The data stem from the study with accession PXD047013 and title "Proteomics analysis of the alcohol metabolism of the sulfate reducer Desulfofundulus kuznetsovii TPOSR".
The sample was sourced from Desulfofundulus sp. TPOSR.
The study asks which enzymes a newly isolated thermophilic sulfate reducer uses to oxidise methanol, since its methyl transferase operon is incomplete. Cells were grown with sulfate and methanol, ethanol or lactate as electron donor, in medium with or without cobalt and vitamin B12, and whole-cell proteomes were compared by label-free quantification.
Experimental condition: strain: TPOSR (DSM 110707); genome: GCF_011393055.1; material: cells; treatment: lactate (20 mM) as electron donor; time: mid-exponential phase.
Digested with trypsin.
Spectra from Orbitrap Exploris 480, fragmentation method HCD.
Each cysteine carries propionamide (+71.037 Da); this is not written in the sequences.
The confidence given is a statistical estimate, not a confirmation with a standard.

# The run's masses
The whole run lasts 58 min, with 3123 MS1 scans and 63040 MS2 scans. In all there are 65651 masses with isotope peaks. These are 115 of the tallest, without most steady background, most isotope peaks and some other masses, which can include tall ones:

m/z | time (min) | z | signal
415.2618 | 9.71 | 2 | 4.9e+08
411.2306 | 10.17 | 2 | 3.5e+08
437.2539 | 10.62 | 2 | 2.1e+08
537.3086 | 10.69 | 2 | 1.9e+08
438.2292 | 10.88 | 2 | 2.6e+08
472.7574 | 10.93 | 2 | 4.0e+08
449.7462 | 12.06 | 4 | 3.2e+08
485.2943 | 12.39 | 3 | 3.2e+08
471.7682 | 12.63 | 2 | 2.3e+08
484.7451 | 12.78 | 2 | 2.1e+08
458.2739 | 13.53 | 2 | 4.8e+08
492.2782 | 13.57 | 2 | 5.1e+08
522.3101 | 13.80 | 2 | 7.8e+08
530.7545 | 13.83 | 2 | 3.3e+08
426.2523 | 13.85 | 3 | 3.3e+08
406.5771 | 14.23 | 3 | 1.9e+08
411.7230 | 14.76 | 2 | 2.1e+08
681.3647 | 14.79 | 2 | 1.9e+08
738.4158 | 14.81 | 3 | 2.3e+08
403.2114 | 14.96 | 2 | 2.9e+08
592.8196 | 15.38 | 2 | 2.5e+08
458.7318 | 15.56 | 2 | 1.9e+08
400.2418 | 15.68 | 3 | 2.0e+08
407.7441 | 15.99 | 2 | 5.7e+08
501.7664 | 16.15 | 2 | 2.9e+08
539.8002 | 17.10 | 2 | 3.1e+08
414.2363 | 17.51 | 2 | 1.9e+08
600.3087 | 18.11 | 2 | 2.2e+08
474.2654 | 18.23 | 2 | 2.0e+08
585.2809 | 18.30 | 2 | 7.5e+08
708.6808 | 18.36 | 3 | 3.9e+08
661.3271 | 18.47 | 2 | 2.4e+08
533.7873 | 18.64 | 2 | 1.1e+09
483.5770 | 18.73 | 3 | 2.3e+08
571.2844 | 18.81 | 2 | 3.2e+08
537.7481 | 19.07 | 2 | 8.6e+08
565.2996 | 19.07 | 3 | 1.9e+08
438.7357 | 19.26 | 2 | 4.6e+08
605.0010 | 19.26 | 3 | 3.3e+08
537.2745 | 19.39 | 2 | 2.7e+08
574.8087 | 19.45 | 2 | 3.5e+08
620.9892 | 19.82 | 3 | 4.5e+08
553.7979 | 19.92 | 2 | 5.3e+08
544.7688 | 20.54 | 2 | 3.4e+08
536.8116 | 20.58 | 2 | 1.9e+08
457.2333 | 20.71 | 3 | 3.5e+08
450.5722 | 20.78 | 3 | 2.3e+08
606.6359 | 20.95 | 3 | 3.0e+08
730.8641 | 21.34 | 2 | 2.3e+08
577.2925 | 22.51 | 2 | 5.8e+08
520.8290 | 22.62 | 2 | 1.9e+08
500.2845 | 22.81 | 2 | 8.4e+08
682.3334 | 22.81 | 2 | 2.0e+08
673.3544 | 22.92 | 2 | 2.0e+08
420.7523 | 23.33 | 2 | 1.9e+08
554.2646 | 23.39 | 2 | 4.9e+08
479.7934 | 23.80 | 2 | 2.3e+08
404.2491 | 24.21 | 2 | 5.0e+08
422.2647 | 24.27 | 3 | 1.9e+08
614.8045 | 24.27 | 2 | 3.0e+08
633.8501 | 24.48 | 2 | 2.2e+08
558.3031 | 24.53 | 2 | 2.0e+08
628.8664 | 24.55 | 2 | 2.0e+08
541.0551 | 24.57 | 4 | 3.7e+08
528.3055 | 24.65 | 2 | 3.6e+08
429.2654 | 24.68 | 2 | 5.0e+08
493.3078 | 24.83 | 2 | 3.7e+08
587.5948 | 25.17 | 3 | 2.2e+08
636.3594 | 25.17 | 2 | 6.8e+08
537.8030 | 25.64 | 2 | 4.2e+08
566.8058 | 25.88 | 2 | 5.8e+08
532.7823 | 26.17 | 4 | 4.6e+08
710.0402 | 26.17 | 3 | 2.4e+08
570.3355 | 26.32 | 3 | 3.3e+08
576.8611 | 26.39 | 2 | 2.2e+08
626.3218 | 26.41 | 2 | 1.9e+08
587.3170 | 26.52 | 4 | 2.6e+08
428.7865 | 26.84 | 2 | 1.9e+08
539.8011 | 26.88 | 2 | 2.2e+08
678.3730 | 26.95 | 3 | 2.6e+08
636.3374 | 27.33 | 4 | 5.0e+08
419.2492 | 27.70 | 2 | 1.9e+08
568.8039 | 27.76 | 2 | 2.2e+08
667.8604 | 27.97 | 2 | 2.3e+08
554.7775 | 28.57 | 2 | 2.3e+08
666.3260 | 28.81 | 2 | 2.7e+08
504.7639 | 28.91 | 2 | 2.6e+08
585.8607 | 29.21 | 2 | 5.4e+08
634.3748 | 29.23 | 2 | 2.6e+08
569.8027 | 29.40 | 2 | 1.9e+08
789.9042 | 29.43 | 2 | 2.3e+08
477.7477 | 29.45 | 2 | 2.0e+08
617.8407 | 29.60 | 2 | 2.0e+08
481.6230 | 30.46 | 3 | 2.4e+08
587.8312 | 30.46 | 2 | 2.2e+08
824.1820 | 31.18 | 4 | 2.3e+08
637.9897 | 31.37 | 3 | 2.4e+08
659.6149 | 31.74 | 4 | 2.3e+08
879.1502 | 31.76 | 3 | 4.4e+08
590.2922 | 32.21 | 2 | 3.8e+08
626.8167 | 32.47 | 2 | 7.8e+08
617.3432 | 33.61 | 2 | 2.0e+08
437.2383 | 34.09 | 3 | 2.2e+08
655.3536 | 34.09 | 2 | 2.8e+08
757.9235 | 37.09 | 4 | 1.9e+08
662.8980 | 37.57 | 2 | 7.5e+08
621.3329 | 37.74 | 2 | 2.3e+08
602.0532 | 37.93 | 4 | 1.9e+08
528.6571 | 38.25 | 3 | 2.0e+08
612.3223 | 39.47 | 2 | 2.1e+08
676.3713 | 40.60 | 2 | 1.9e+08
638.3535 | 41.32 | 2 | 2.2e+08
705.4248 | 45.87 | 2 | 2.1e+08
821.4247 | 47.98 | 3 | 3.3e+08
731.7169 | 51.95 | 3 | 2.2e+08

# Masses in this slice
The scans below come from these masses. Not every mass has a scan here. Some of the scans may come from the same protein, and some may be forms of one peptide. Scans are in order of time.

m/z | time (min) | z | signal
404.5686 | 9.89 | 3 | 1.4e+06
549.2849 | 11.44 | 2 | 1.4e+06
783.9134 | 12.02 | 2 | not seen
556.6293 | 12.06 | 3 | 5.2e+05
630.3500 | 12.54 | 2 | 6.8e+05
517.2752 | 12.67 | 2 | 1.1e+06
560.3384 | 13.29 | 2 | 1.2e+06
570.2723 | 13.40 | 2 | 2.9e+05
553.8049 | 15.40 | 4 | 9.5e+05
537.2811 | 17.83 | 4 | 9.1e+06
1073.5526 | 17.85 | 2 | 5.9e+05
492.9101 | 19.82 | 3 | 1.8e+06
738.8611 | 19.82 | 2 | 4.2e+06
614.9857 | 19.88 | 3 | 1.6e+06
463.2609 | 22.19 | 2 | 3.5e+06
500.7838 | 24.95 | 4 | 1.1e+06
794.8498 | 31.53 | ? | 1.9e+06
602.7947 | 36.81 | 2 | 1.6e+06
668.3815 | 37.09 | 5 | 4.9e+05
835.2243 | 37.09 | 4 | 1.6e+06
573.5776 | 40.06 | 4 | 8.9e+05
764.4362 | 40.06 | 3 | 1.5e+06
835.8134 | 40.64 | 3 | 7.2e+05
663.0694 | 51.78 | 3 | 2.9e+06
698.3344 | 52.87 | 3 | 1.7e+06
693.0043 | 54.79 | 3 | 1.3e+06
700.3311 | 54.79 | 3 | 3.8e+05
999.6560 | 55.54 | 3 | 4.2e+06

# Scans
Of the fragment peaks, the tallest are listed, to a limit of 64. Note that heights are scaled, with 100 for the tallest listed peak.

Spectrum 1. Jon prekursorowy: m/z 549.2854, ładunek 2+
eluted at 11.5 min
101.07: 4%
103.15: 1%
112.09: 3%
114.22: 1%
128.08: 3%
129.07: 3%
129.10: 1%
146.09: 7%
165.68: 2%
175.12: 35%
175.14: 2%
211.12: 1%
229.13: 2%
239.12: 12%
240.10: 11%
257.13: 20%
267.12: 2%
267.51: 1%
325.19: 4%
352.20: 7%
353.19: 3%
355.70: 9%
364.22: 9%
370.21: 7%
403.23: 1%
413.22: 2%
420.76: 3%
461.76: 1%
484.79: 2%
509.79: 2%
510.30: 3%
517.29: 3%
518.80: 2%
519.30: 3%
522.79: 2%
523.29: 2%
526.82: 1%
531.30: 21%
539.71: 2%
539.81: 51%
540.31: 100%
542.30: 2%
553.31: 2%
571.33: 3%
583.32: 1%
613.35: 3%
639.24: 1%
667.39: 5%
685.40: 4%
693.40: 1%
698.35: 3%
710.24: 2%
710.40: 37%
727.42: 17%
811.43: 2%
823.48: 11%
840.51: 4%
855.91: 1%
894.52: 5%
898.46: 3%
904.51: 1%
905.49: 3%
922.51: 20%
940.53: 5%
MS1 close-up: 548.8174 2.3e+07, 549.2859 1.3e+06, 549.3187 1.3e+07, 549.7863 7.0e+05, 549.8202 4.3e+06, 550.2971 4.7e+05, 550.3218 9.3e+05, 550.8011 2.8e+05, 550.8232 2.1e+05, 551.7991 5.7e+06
Match: QASLDAVHEK
Confidence: very likely
Protein: DUF1156 domain-containing protein (GFC01_12360, A0A6N7ISJ9, Desulfofundulus thermobenzoicus)
What each peak is:
101.07 a1
698.35 y6
898.46 y8
413.22 y3
811.43 y7
583.32 y5
129.10 y1-18
Probable co-eluting peptide: QQIPARVER [z=2] - y1 175.12, b2 257.13, b3 370.21, y3 403.23, y6 727.42, y7 840.51, b8 922.51

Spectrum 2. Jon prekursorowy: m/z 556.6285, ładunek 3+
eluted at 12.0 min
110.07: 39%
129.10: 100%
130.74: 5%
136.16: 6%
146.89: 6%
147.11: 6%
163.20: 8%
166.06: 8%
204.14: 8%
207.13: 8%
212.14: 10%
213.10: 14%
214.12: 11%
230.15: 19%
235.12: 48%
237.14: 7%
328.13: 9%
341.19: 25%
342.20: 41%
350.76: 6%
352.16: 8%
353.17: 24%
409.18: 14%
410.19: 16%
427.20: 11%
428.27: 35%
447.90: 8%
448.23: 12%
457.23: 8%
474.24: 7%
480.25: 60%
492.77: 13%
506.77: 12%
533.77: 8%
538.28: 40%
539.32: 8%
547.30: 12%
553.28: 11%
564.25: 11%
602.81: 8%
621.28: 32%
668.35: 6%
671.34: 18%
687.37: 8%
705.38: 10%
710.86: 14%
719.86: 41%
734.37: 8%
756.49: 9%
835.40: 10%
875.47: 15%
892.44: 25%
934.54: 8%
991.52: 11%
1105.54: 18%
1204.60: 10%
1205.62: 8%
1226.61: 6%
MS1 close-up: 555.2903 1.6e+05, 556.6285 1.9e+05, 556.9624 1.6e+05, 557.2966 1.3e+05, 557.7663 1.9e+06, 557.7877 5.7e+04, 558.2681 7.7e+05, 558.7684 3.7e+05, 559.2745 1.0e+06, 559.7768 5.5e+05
Match: TKPHVNVGTIGHVDHG
Confidence: near certain
Protein: Elongation factor Tu (tuf, A0A1M6M036, Desulfofundulus thermosubterraneus)
What each peak is:
480.25 y14^3
719.86 y14^2
110.07 imm(H)
621.28 y6
892.44 y9
230.15 b2
671.34 y13^2
1105.54 y11
710.86 y14-18^2
409.18 y4-18
213.10 y2
448.23 internal-PHVN
991.52 y10
427.20 y4
553.28 y11^2
564.25 y5
835.40 y8
212.14 b2-18
1204.60 y12
328.13 y3
734.37 y7
602.81 y12^2
352.16 internal-HVD
447.90 y13^3

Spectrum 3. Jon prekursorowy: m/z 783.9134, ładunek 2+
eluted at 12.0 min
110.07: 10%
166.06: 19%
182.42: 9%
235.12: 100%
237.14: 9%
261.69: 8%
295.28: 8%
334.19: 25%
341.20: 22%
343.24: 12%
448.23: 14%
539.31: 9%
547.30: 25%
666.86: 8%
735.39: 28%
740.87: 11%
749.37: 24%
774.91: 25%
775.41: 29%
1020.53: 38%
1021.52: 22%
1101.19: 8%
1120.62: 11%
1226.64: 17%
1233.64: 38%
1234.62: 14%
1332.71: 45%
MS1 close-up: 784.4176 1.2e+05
Match: PHVNVGTIGHVDHGK
Confidence: near certain
Protein: Elongation factor Tu (tuf, A0A1M6M036, Desulfofundulus thermosubterraneus)
What each peak is:
235.12 b2
1332.71 y13
1233.64 y12
1020.53 y10
775.41 prec-17^2
735.39 y14^2
334.19 b3
547.30 b5
774.91 prec-18^2
749.37 y7
341.20 y3
1226.64 b12
448.23 b4
110.07 imm(H)
237.14 internal-HV
666.86 y13^2

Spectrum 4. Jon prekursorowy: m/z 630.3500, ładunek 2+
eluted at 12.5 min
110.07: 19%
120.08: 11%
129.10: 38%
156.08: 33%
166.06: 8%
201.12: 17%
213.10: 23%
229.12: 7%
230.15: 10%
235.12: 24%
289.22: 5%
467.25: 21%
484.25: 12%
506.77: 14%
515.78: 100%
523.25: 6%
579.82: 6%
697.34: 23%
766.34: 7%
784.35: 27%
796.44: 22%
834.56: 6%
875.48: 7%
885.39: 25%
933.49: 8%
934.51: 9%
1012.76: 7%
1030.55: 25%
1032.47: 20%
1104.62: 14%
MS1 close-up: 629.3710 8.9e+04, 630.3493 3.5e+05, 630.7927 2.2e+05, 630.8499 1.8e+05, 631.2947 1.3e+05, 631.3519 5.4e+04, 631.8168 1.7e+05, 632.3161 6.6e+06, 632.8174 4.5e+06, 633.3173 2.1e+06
Compared with scan 2, this peptide measures about 408.18 Da lighter. The peaks in common include scan 2's b2. Moved by the same mass, divided by the ion's charge: scan 2's y5 to 156.08 (y1 here), y6 to 213.10 (y2 here), y9 to 484.25 (y5 here), y12 to 796.44 (y8 here), y13^2 to 467.25 (y9^2 here).
Match: TKPHVNVGTIGH
Confidence: near certain
Protein: Elongation factor Tu (tuf, A0A1M6M036, Desulfofundulus thermosubterraneus)
What each peak is:
515.78 y10^2
156.08 y1
1030.55 y10
235.12 internal-PH
213.10 y2
796.44 y8
467.25 y9^2
110.07 imm(H)
506.77 y10-18^2
1104.62 b11
484.25 y5
230.15 b2
934.51 b9
933.49 y9
579.82 y11^2

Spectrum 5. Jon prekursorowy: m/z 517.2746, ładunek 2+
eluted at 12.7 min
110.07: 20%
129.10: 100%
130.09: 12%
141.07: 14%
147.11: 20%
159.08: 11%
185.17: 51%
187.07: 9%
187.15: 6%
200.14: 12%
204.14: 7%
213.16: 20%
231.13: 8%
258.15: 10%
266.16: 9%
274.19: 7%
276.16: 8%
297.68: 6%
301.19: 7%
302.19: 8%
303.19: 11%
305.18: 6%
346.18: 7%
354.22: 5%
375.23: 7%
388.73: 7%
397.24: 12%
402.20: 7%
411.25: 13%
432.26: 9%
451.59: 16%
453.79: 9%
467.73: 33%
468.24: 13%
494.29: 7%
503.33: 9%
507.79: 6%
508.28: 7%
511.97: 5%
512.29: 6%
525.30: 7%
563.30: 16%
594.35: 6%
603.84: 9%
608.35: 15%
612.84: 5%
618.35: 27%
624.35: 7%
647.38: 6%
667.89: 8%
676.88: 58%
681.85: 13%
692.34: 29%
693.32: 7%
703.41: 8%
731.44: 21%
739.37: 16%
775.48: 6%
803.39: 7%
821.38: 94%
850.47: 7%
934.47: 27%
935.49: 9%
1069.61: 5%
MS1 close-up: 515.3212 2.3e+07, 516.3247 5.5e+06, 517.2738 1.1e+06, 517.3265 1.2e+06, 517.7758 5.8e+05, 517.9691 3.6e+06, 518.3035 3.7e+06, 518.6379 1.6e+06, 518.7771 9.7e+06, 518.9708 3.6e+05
Match: VLEEMREK
Confidence: near certain
Protein: DUF1156 domain-containing protein (GFC01_12360, A0A6N7ISJ9, Desulfofundulus thermobenzoicus)
What each peak is:
129.10 y1-18
821.38 y6
185.17 a2
692.34 y5
934.47 y7
213.16 b2
147.11 y1
563.30 y4
130.09 y1-17
258.15 y2-18
276.16 y2

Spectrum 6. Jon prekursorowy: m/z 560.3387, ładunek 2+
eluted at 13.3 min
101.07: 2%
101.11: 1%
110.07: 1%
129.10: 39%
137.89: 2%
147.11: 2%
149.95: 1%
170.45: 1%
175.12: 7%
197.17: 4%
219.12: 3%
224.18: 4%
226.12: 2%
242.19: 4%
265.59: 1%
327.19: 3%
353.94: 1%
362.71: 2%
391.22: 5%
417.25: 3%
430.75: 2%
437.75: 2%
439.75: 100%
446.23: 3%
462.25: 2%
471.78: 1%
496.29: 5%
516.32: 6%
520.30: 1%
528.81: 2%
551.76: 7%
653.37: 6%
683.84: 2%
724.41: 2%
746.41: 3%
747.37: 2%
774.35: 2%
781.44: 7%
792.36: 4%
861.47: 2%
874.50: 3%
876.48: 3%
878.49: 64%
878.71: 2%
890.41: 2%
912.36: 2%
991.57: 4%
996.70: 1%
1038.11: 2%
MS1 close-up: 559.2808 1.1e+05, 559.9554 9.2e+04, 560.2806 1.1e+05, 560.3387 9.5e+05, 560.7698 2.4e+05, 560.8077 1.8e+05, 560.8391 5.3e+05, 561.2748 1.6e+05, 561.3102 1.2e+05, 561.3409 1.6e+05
Match: KLPGAHVIER
Confidence: near certain
Protein: DUF1156 domain-containing protein (GFC01_12360, A0A6N7ISJ9, Desulfofundulus thermobenzoicus)
What each peak is:
439.75 y8^2
878.49 y8
781.44 y7
175.12 y1
653.37 y5
516.32 y4
496.29 y9^2
391.22 y7^2
224.18 b2-18
242.19 b2
991.57 y9
327.19 y5^2
417.25 y3
462.25 internal-PGAHV
724.41 y6
430.75 y8-18^2
226.12 internal-PGA
362.71 y6^2
861.47 y8-17
110.07 imm(H)
101.11 a1

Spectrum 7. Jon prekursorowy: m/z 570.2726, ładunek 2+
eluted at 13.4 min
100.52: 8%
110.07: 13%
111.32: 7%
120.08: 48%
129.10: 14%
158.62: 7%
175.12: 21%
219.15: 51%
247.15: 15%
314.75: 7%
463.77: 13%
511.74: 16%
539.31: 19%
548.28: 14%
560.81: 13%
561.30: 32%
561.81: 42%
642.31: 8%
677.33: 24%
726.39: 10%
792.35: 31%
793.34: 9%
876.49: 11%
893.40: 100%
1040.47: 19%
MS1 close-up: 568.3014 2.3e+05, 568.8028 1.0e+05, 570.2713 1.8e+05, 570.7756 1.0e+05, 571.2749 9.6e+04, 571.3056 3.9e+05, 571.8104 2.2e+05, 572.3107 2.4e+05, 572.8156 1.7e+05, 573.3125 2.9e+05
Match: VFTDETNGTR
Confidence: near certain
Protein: histidine kinase (SAMN02745219_00183, A0A1M6AKQ9, Desulfofundulus thermosubterraneus)
What each peak is:
893.40 y8
219.15 a2
120.08 imm(F)
792.35 y7
677.33 y6
175.12 y1
1040.47 y9
511.74 y9-18^2
247.15 b2
548.28 y5

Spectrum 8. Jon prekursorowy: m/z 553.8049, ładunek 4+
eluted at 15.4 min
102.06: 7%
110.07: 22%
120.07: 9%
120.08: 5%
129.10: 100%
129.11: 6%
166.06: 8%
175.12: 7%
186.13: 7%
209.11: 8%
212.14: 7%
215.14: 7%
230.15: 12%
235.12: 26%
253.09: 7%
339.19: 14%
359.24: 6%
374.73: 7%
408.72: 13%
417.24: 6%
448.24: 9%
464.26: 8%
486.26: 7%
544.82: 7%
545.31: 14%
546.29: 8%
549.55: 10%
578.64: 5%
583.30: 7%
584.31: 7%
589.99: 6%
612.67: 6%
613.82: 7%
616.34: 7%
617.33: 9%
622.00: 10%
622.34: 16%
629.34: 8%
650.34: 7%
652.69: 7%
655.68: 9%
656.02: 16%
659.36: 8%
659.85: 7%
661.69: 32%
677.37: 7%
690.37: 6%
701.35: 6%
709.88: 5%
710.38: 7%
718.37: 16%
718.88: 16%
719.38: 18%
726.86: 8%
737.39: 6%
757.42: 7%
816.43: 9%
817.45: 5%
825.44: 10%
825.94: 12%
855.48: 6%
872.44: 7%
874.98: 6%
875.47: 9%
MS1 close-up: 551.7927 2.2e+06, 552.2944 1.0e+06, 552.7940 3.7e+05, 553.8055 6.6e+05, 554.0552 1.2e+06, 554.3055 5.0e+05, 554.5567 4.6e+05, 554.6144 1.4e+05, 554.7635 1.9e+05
Against scan 2, this peptide measures about 544.33 Da heavier. The peaks in common include that scan's b2. Shifted by that mass, divided by the ion's charge: that scan's y2 to 757.42 (y7 here), y3 to 872.44 (y8 here), y12^2 to 874.98 (y17^2 here), y13^3 to 629.34 (y18^3 here), y14^3 to 661.69 (y19^3 here).
Match: TKPHVNVGTIGHVDHGKTTLT
Confidence: near certain
Protein: Elongation factor Tu (tuf, A0A1M6M036, Desulfofundulus thermosubterraneus)
What each peak is:
661.69 y19^3
235.12 internal-PH
110.07 imm(H)
719.38 b14-18^2
718.88 y14^2
545.31 b5-18
339.19 b6^2
408.72 b8-17^2
230.15 b2
825.94 b16^2 isotope
549.55 prec-17^4
825.44 b16^2
120.07 y1
816.43 b8-17
875.47 y17^2 isotope
448.24 internal-PHVN
629.34 y18^3
659.36 b6-18
546.29 y10-17^2
464.26 b4
486.26 y9^2
102.06 y1-18
186.13 internal-GK
215.14 y2-18
677.37 b6
253.09 internal-DH
583.30 y11^2
757.42 y7
212.14 b2-18
872.44 y8
710.38 y14-17^2
690.37 y13^2
874.98 y17^2
417.24 b8^2
709.88 y14-18^2

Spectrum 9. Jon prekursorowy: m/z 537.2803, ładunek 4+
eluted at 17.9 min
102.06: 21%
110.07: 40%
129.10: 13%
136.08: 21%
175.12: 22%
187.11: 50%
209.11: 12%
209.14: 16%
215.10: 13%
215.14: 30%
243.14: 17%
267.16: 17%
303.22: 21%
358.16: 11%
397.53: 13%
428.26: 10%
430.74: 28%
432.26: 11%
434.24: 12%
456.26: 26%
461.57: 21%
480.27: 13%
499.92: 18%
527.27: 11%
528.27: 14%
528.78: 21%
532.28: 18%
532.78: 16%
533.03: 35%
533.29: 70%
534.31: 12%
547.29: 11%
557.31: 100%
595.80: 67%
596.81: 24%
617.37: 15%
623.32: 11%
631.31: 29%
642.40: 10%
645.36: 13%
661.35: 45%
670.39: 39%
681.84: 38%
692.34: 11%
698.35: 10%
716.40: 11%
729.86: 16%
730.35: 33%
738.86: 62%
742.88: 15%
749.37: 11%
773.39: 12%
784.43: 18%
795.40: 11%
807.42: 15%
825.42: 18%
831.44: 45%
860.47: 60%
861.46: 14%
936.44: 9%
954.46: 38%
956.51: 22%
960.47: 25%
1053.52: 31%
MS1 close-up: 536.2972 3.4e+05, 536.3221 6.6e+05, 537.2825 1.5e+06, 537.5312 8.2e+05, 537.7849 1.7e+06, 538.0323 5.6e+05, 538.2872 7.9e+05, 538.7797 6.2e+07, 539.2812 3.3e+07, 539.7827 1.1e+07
Match: ERGITINTAHVEYETEKR
Confidence: near certain
Protein: Elongation factor Tu (tuf, A0A1M6M036, Desulfofundulus thermosubterraneus)
What each peak is:
557.31 b5
595.80 y9^2
738.86 y12^2
661.35 b12^2
110.07 imm(H)
670.39 b6
681.84 y11^2
954.46 y7
533.03 prec-17^4
730.35 y12-17^2
1053.52 y8
215.14 internal-IT
631.31 y10^2
456.26 b4
956.51 b9
175.12 y1
136.08 imm(Y)
102.06 a1
303.22 y2
825.42 y6
784.43 b7
267.16 y4^2
532.78 prec-18^4
729.86 y12-18^2
742.88 b13^2
807.42 b14^2
397.53 y9^3
209.11 internal-AH
434.24 b8-18^2
795.40 y13^2
547.29 b10^2
527.27 y8^2
432.26 y3
428.26 a4
642.40 a6
936.44 y7-18

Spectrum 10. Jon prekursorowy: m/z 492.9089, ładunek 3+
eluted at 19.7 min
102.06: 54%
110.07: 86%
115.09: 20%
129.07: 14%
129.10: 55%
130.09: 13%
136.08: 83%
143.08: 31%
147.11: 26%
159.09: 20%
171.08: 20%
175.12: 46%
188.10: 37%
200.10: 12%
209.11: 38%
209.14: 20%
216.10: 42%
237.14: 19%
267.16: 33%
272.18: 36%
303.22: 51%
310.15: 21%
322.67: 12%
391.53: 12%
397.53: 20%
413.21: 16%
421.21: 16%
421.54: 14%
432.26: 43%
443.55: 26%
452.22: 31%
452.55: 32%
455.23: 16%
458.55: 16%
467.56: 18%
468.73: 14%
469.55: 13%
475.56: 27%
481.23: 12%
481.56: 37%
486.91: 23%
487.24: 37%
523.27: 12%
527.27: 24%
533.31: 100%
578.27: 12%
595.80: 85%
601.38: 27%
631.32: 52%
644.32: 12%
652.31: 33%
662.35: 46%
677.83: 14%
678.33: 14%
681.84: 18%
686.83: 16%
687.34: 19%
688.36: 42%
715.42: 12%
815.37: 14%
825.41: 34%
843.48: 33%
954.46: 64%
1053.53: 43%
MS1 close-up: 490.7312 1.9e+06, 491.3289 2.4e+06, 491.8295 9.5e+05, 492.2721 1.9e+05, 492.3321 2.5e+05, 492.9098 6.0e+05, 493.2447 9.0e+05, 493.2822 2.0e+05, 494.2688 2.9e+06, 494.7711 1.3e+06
Compared with scan 9, the neutral mass is about 669.39 Da lighter. The peaks in common include that scan's y6, y7, y8, y8^2, y9^2, y9^3, y10^2 and y11^2.
Match: NTAHVEYETEKR
Confidence: near certain
Protein: Elongation factor Tu (tuf, A0A1M6M036, Desulfofundulus thermosubterraneus)
What each peak is:
533.31 y4
110.07 imm(H)
595.80 y9^2
136.08 imm(Y)
954.46 y7
102.06 imm(E)
631.32 y10^2
303.22 y2
662.35 y5
175.12 y1
1053.53 y8
432.26 y3
216.10 b2
209.11 internal-AH
188.10 a2
487.24 prec-17^3
825.41 y6
267.16 y4^2
652.31 b6
527.27 y8^2
486.91 prec-18^3
310.15 internal-TAH
209.14 internal-HV-28
397.53 y9^3
237.14 internal-HV
681.84 y11^2
413.21 y6^2
421.21 y10^3
468.73 y7-18^2
815.37 b7
523.27 b5
322.67 y5-18^2

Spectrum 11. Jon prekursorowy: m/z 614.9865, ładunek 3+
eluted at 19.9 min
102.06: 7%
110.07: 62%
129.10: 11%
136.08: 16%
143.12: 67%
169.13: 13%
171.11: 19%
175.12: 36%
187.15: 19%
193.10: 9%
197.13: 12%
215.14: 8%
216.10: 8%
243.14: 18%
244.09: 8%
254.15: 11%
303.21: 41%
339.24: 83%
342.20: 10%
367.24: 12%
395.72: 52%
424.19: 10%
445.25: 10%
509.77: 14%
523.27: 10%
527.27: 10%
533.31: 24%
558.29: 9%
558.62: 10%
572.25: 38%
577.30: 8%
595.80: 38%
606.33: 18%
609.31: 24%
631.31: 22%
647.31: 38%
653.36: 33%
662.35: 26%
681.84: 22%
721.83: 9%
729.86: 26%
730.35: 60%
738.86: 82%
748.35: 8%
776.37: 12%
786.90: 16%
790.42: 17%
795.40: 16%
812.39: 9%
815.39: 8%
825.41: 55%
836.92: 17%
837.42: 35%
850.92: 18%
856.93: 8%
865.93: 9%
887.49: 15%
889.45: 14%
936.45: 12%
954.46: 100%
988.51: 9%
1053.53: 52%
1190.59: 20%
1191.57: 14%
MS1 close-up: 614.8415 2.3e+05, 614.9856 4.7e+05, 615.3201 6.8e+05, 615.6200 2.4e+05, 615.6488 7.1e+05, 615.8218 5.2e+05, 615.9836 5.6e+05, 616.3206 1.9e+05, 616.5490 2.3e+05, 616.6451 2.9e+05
Relative to scan 9, the neutral mass is about 303.15 Da lighter. Recurring here: that scan's y7, y8, y8^2, y9^2, y10^2, y11^2, y12^2 and y13^2. Shifted by that mass, divided by the ion's charge: that scan's b5 to 254.15 (b3 here), b6 to 367.24 (b4 here), b9 to 653.36 (b7 here), b10^2 to 395.72 (b8^2 here), b12^2 to 509.77 (b10^2 here).
Match: GIT[Dehydrated]INTAHVEYETEKR
Confidence: very likely
Protein: Elongation factor Tu (tuf, A0A1M6M036, Desulfofundulus thermosubterraneus)
What each peak is:
954.46 y7
339.24 a4
738.86 y12^2
143.12 a2
110.07 imm(H)
730.35 y12-17^2
825.41 y6
395.72 b8^2
1053.53 y8
303.21 y2
647.31 b12-17^2
595.80 y9^2
175.12 y1
653.36 b7
662.35 y5
729.86 y12-18^2
609.31 prec-17^3
533.31 y4
681.84 y11^2
631.31 y10^2
1190.59 y9
171.11 b2
836.92 y14^2
790.42 b8
136.08 imm(Y)
786.90 y13-17^2
795.40 y13^2
509.77 b10^2
169.13 internal-IT[Dehydrated]-28
367.24 b4
936.45 y7-18
197.13 internal-IT[Dehydrated]
254.15 b3
445.25 b9^2
558.62 y14^3 isotope
527.27 y8^2
424.19 internal-NTAH
558.29 y14^3
216.10 internal-NT
102.06 imm(E)

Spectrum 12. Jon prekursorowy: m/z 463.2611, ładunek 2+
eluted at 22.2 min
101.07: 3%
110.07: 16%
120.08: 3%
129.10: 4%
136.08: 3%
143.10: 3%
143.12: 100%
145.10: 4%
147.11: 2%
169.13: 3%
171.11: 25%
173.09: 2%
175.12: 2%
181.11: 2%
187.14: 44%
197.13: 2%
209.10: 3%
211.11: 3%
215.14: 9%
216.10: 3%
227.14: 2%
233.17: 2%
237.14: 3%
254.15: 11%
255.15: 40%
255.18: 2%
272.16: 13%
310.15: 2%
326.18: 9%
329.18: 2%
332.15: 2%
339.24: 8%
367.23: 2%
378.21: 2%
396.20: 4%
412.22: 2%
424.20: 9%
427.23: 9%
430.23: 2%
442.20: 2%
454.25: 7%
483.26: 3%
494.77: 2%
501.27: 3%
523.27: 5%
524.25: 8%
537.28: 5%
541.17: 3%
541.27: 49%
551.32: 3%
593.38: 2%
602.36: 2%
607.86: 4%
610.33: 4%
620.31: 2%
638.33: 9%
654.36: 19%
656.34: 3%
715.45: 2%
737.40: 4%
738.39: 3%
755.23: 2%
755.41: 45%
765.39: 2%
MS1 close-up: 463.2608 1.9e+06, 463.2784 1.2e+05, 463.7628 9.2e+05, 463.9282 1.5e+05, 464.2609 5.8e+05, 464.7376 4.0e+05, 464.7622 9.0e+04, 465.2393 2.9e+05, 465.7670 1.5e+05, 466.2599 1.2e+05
Match: GITINTAHV
Confidence: near certain
Protein: Elongation factor Tu (tuf, A0A1M6M036, Desulfofundulus thermosubterraneus)
What each peak is:
143.12 a2
541.27 y5
755.41 y7
187.14 internal-IT-28
255.15 y2
171.11 b2
654.36 y6
110.07 imm(H)
272.16 b3
254.15 b3-18
427.23 y4
215.14 internal-IT
326.18 y3
424.20 internal-NTAH
524.25 y5-17
454.25 prec-18^2
523.27 y5-18
737.40 y7-18
396.20 b8-17^2
145.10 internal-TA-28
209.10 internal-AH
216.10 internal-NT
237.14 y2-18
367.23 b4-18
329.18 internal-TIN
378.21 y7^2
173.09 internal-TA
310.15 internal-TAH
430.23 internal-TINT
181.11 internal-AH-28
197.13 internal-IT-18

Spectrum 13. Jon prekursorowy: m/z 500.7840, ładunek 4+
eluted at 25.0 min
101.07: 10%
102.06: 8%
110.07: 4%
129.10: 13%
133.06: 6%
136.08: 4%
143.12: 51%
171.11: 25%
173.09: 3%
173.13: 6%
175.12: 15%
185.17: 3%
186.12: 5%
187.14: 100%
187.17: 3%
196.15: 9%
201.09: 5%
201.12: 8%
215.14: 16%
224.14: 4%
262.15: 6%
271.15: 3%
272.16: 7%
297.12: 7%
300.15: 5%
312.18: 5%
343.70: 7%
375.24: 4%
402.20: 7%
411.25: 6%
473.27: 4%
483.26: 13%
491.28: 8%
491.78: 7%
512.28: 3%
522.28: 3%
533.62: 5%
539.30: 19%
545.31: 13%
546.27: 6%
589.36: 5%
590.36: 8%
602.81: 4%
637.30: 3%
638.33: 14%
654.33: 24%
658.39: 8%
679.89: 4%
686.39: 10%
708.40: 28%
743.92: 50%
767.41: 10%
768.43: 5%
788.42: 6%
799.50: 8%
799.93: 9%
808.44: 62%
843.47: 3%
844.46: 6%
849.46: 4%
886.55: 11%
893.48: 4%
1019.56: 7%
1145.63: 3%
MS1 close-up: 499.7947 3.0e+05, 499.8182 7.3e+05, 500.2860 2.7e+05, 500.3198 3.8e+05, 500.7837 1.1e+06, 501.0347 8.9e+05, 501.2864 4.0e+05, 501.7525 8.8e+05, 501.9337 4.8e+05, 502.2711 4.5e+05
Match: unknown

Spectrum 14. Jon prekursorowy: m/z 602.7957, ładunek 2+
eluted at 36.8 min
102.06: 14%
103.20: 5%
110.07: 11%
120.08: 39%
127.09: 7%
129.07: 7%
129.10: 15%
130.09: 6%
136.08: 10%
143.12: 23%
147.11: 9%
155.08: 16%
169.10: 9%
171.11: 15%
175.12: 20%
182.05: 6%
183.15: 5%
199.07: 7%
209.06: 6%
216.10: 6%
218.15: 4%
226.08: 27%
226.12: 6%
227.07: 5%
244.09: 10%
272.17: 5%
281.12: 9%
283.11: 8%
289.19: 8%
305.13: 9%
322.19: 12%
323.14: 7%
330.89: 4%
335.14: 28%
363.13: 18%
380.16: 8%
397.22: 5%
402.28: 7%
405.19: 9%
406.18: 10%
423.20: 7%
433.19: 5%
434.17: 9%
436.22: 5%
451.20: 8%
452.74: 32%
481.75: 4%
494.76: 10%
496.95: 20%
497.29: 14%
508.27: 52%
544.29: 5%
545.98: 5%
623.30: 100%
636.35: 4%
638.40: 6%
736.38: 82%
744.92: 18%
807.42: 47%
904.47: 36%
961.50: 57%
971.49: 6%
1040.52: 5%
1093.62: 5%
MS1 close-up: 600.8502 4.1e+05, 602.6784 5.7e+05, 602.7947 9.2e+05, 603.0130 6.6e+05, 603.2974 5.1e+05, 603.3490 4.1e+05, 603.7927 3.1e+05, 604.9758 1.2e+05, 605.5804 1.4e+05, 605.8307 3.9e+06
Match: ENGPALDWFR
Confidence: near certain
Protein: DUF1156 domain-containing protein (GFC01_12360, A0A6N7ISJ9, Desulfofundulus thermobenzoicus)
What each peak is:
623.30 y4
736.38 y5
961.50 y8
508.27 y3
807.42 y6
120.08 imm(F)
904.47 y7
452.74 y7^2
226.08 b2-18
175.12 y1
155.08 internal-GP
102.06 a1
322.19 y2
244.09 b2
169.10 internal-PA
283.11 b3-18
380.16 b4-18
451.20 b5-18
127.09 internal-GP-28
216.10 a2
226.12 internal-GPA
227.07 b2-17

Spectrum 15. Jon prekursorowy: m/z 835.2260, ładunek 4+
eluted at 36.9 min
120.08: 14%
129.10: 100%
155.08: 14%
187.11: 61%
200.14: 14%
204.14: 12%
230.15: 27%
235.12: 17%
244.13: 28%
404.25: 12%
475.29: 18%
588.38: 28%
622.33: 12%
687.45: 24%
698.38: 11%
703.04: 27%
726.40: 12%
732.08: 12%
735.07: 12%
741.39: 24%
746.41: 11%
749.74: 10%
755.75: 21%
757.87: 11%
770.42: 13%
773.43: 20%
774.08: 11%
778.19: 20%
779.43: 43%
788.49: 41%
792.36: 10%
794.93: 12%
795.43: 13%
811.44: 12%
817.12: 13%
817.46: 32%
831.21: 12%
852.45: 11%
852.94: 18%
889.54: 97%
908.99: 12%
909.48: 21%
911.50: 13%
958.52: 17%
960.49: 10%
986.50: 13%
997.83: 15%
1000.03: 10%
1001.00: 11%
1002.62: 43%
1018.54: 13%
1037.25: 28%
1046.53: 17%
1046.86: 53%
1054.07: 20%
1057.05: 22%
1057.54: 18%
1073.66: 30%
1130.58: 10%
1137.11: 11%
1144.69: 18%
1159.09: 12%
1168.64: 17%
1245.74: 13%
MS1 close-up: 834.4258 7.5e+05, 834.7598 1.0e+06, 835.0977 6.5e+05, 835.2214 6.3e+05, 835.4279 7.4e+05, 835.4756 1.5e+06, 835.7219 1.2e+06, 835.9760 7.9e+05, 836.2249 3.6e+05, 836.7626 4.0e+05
Match: TKPHVNVGTIGHVDHGKTTLTAAITTVLATVGK
Confidence: very likely
Protein: Elongation factor Tu (tuf, A0A1M6M036, Desulfofundulus thermosubterraneus)
What each peak is:
129.10 y1-18
889.54 y9
187.11 y2-17
1002.62 y10
779.43 b23^3
788.49 y8
817.46 b24^3 isotope
1073.66 y11
244.13 internal-TAA
588.38 y6
230.15 b2
687.45 y7
755.75 b22^3
475.29 y5
1144.69 y12
1168.64 b23^2
1245.74 y13
817.12 b24^3
404.25 y4
204.14 y2
698.38 b20^3

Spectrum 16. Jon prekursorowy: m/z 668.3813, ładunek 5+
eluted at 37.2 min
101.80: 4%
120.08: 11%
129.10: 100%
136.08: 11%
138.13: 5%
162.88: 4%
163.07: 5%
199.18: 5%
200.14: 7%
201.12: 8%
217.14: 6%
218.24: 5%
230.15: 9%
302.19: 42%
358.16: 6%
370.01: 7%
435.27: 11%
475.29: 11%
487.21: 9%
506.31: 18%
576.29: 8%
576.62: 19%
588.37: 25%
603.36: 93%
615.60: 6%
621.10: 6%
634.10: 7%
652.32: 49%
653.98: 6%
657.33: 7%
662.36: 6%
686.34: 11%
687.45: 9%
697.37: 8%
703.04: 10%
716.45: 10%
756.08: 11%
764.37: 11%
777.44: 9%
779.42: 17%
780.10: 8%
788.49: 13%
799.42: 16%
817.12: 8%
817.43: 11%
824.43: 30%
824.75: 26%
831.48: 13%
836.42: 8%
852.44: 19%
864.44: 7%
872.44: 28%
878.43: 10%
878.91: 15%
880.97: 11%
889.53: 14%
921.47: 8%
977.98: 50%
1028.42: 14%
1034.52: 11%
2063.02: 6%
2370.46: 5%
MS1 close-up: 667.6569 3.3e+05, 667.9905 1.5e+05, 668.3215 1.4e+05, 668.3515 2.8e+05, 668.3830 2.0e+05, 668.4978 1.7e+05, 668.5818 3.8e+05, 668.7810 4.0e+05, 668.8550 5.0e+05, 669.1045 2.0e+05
Same neutral mass as scan 15, at another charge and at about the same time. Recurring here: that scan's b2, b23^3, b24^3, y5, y6, y7, y8 and y9.
Match: TKPHVNVGTIGHVDHGKTTLTAAITTVLATVGK
Confidence: toss-up
Protein: Elongation factor Tu (tuf, A0A1M6M036, Desulfofundulus thermosubterraneus), if the peptide is right
What each peak is:
129.10 y1-18
588.37 y6
779.42 b23^3
889.53 y9
788.49 y8
475.29 y5
880.97 b17-17^2
687.45 y7
230.15 b2
817.12 b24^3
662.36 b13-17^2
Probable co-eluting peptide: AKDELEIKPFTSHDDLDIPAFLR [z=4] - b2 200.14, y4 506.31, y5 603.36, b6 686.34, b7 799.42, y7 831.48

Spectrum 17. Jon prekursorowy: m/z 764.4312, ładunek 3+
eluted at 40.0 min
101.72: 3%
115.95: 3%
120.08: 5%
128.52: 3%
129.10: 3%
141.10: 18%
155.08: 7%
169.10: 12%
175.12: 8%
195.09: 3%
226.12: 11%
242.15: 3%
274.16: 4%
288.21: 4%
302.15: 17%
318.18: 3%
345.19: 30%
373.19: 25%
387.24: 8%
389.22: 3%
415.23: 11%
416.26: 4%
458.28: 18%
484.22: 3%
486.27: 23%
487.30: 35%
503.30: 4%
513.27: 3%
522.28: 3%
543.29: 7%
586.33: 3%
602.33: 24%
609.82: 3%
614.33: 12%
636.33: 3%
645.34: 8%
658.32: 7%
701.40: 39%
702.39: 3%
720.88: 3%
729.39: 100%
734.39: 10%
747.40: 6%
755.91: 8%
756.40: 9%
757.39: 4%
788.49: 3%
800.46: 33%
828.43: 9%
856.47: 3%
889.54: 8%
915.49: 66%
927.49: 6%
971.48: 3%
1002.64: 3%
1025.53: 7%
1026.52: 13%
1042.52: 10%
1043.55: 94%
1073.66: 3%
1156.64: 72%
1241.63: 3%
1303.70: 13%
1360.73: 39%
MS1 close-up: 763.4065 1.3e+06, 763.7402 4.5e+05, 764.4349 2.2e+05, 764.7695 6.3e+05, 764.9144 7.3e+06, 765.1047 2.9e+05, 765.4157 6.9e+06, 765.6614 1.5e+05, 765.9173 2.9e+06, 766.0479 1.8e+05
Compared with scan 15, this peptide measures about 1046.60 Da lighter. The peaks in common include that scan's y8, y9, y10 and y11. Shifted by that mass, divided by the ion's charge: scan 15's b23^2 to 645.34 (b13^2 here).
Match: GHVDHGKTTLTAAITTVLATVGK
Confidence: toss-up
Protein: Elongation factor Tu (tuf, A0A1M6M036, Desulfofundulus thermosubterraneus), if the peptide is right
What each peak is:
645.34 b13^2
889.54 y9
788.49 y8
1073.66 y11
129.10 y1-18
636.33 b13-18^2
1002.64 y10
195.09 b2
609.82 b12^2

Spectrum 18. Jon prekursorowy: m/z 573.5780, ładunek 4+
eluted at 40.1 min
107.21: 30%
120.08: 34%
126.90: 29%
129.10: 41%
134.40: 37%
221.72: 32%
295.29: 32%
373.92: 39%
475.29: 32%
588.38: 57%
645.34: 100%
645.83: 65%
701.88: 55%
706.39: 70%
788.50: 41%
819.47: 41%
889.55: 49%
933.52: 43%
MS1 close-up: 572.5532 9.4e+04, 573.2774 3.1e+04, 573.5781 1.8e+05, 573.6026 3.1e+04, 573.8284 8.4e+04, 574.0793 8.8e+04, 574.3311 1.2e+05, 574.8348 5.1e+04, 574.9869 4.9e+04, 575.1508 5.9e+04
Against scan 15, this peptide measures about 1046.59 Da lighter. Shared peaks include scan 15's y5, y6, y8 and y9. Shifted by that mass, divided by the ion's charge: scan 15's b23^2 to 645.34 (b13^2 here).
Match: GHVDHGKTTLTAAITTVLATVGK
Confidence: toss-up
Protein: Elongation factor Tu (tuf, A0A1M6M036, Desulfofundulus thermosubterraneus), if the peptide is right
What each peak is:
645.34 b13^2
588.38 y6
701.88 b14^2
889.55 y9
933.52 y19-17^2
129.10 y1-18
788.50 y8
475.29 y5

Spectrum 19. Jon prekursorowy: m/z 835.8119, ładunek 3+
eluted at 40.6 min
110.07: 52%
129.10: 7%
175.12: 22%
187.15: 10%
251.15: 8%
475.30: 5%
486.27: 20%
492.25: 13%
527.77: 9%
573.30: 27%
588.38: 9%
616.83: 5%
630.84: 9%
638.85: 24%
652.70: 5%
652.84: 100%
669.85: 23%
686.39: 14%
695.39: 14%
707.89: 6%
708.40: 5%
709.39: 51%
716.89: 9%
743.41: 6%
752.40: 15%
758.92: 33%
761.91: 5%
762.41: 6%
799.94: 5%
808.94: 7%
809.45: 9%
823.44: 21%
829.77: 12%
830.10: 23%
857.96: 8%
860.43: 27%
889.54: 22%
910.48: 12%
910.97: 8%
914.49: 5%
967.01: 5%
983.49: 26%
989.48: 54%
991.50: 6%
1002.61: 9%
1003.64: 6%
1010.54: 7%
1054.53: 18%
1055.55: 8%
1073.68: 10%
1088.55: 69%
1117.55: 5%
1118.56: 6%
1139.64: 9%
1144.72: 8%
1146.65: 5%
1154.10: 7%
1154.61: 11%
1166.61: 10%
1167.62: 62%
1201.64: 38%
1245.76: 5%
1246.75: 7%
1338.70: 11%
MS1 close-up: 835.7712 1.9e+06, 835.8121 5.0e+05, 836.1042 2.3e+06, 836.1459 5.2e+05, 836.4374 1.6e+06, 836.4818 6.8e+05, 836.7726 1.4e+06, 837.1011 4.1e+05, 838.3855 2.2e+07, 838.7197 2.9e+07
Against scan 15, the neutral mass is about 832.46 Da lighter. The peaks in common include scan 15's y5, y6, y9, y10, y11, y12 and y13. Moved by the same mass, divided by the ion's charge: that scan's b23^2 to 752.40 (b15^2 here).
Match: TIGHVDHGKTTLTAAITTVLATVGK
Confidence: very likely
Protein: Elongation factor Tu (tuf, A0A1M6M036, Desulfofundulus thermosubterraneus)
What each peak is:
110.07 imm(H)
889.54 y9
752.40 b15^2
1073.68 y11
187.15 a2
588.38 y6
1002.61 y10
630.84 b12^2
716.89 b14^2
1144.72 y12
808.94 b16^2
129.10 y1-18
707.89 b14-18^2
743.41 b15-18^2
1245.76 y13
475.30 y5
799.94 b16-18^2

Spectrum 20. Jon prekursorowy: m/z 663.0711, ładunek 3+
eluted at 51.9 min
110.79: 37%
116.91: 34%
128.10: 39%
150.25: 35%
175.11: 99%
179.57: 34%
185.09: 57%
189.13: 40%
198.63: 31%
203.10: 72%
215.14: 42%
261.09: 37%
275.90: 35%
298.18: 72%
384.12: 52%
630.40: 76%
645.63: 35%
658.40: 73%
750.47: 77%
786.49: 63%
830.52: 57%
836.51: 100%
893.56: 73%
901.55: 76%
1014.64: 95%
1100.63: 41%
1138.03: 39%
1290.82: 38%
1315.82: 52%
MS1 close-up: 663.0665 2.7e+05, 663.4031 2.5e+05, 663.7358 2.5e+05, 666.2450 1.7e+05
Match: TTLTAAITTVLATVGKAQVK
Confidence: very likely
Protein: Elongation factor Tu (tuf, A0A1M6M036, Desulfofundulus thermosubterraneus)
What each peak is:
836.51 y17^2
175.11 a2
1014.64 y10
750.47 y15^2
630.40 y6
901.55 y9
658.40 y13^2
203.10 b2
298.18 b3-18
830.52 y8
185.09 b2-18
1315.82 y13
215.14 internal-TL

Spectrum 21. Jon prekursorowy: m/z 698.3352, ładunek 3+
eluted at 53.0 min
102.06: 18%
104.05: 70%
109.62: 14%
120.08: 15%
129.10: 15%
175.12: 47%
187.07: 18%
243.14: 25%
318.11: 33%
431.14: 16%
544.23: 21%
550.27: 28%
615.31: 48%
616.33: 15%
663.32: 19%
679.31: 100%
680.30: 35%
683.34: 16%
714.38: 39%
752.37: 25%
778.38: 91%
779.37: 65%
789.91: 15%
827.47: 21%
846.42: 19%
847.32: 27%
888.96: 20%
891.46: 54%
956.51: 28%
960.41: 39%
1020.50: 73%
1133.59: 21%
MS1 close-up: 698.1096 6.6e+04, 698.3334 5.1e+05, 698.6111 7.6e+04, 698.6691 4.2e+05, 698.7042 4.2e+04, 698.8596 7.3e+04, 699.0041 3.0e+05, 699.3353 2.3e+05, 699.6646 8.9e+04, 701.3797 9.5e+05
Match: ADMVDDAELLELVEM[Oxidation]EVR
Confidence: near certain
Protein: Elongation factor Tu (tuf, A0A1M6M036, Desulfofundulus thermosubterraneus)
What each peak is:
679.31 y5
778.38 y6
1020.50 y8
104.05 imm(M)
891.46 y7
615.31 y5-64
175.12 y1
714.38 y6-64
960.41 b9
318.11 b3
956.51 y8-64
550.27 y4
847.32 b8
243.14 internal-EL
1133.59 y9
827.47 y7-64
187.07 b2
102.06 imm(E)
431.14 internal-DDAE

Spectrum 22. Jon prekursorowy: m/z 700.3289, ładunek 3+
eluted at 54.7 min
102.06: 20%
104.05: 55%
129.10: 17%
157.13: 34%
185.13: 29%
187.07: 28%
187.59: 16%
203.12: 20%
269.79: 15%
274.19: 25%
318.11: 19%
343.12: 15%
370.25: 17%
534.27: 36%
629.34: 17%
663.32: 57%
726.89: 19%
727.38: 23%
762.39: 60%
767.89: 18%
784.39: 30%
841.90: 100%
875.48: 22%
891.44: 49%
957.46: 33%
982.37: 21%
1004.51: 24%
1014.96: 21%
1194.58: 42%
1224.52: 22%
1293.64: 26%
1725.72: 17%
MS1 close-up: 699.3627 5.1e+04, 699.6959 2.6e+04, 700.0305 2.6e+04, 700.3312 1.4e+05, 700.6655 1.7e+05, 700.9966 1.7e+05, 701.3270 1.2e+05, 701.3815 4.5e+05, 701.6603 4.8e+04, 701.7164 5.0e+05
Match: ADMVDDAELLELVEMEVR with a sodium ion in place of a proton (+21.982 Da) (unlocalised)
Confidence: very likely
Protein: Elongation factor Tu (tuf, A0A1M6M036, Desulfofundulus thermosubterraneus)
What each peak is:
841.90 y14^2
762.39 y6
663.32 y5
104.05 imm(M)
891.44 y15^2
534.27 y4
784.39 y13^2
187.07 b2
274.19 y2
1004.51 y8
875.48 y7
1224.52 b11
102.06 imm(E)
318.11 b3

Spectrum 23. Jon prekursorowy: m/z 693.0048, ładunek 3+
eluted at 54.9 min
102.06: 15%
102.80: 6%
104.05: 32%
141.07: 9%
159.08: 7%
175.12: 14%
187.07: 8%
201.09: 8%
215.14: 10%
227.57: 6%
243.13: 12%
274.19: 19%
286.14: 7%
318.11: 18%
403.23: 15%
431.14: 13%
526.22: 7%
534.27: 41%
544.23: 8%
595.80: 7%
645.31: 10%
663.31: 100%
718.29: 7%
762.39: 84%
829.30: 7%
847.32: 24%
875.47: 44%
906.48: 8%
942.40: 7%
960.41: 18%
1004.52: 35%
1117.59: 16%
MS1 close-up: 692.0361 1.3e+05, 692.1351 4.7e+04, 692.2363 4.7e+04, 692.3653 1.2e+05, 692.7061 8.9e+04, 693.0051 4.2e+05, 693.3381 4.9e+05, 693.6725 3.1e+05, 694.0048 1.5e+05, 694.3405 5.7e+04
Against scan 21, the neutral mass is about 15.99 Da lighter. Recurring here: scan 21's b2, b3, b8, b9 and y1. Shifted by that mass: scan 21's y4 to 534.27, y5 to 663.31, y6 to 762.39, y7 to 875.47, y8 to 1004.52.
Match: ADMVDDAELLELVEMEVR
Confidence: near certain
Protein: Elongation factor Tu (tuf, A0A1M6M036, Desulfofundulus thermosubterraneus)
What each peak is:
663.31 y5
762.39 y6
875.47 y7
534.27 y4
1004.52 y8
104.05 imm(M)
847.32 b8
274.19 y2
318.11 b3
960.41 b9
1117.59 y9
403.23 y3
102.06 imm(E)
175.12 y1
431.14 internal-DDAE
243.13 internal-EL
215.14 internal-EL-28
645.31 y5-18
201.09 internal-AE
187.07 b2
942.40 b9-18
829.30 b8-18
159.08 a2

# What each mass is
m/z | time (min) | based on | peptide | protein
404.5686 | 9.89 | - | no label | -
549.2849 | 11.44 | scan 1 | QASLDAVHEK | DUF1156 domain-containing protein (A0A6N7ISJ9)
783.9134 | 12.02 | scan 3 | PHVNVGTIGHVDHGK | tuf
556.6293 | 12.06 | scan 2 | TKPHVNVGTIGHVDHG | tuf
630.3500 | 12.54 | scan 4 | TKPHVNVGTIGH | tuf
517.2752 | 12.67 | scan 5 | VLEEMREK | DUF1156 domain-containing protein (A0A6N7ISJ9)
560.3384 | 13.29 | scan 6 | KLPGAHVIER | DUF1156 domain-containing protein (A0A6N7ISJ9)
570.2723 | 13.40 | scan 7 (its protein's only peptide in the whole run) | VFTDETNGTR | histidine kinase (A0A1M6AKQ9) (rests on one peptide)
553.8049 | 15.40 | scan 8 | TKPHVNVGTIGHVDHGKTTLT | tuf
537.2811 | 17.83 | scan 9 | ERGITINTAHVEYETEKR | tuf
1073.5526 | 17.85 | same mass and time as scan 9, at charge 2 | ERGITINTAHVEYETEKR | tuf
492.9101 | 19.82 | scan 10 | NTAHVEYETEKR | tuf
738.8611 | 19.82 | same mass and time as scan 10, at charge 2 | NTAHVEYETEKR | tuf
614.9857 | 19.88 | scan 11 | GIT[Dehydrated]INTAHVEYETEKR | tuf
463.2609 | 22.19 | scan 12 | GITINTAHV | tuf
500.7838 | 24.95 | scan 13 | no label | -
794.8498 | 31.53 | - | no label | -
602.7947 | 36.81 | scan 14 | ENGPALDWFR | DUF1156 domain-containing protein (A0A6N7ISJ9)
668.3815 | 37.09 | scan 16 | TKPHVNVGTIGHVDHGKTTLTAAITTVLATVGK (uncertain) | tuf, if the peptide is right
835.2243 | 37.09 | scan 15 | TKPHVNVGTIGHVDHGKTTLTAAITTVLATVGK | tuf
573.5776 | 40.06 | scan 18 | GHVDHGKTTLTAAITTVLATVGK (uncertain) | tuf, if the peptide is right
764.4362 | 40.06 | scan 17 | GHVDHGKTTLTAAITTVLATVGK (uncertain) | tuf, if the peptide is right
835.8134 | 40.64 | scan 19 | TIGHVDHGKTTLTAAITTVLATVGK | tuf
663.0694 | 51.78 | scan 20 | TTLTAAITTVLATVGKAQVK | tuf
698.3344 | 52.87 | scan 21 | ADMVDDAELLELVEM[Oxidation]EVR | tuf
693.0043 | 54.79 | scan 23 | ADMVDDAELLELVEMEVR | tuf
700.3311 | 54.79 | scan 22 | ADMVDDAELLELVEMEVR with a sodium ion in place of a proton (+21.982 Da) (unlocalised) | tuf
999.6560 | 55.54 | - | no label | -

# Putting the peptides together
- Scans 1, 5, 6 and 14: 4 peptides of DUF1156 domain-containing protein (GFC01_12360, A0A6N7ISJ9, Desulfofundulus thermobenzoicus). These scans cover residues 40-49, 108-117, 132-141 and 820-827 of its 1089 residues.
- Scans 2, 3, 4, 8, 9, 10, 11, 12, 15, 19, 20, 21, 22 and 23: 12 peptides of Elongation factor Tu (tuf, A0A1M6M036, Desulfofundulus thermosubterraneus). These scans cover residues 9-45, 58-75 and 138-155 of its 400 residues. Scans 16, 17 and 18 may belong here too.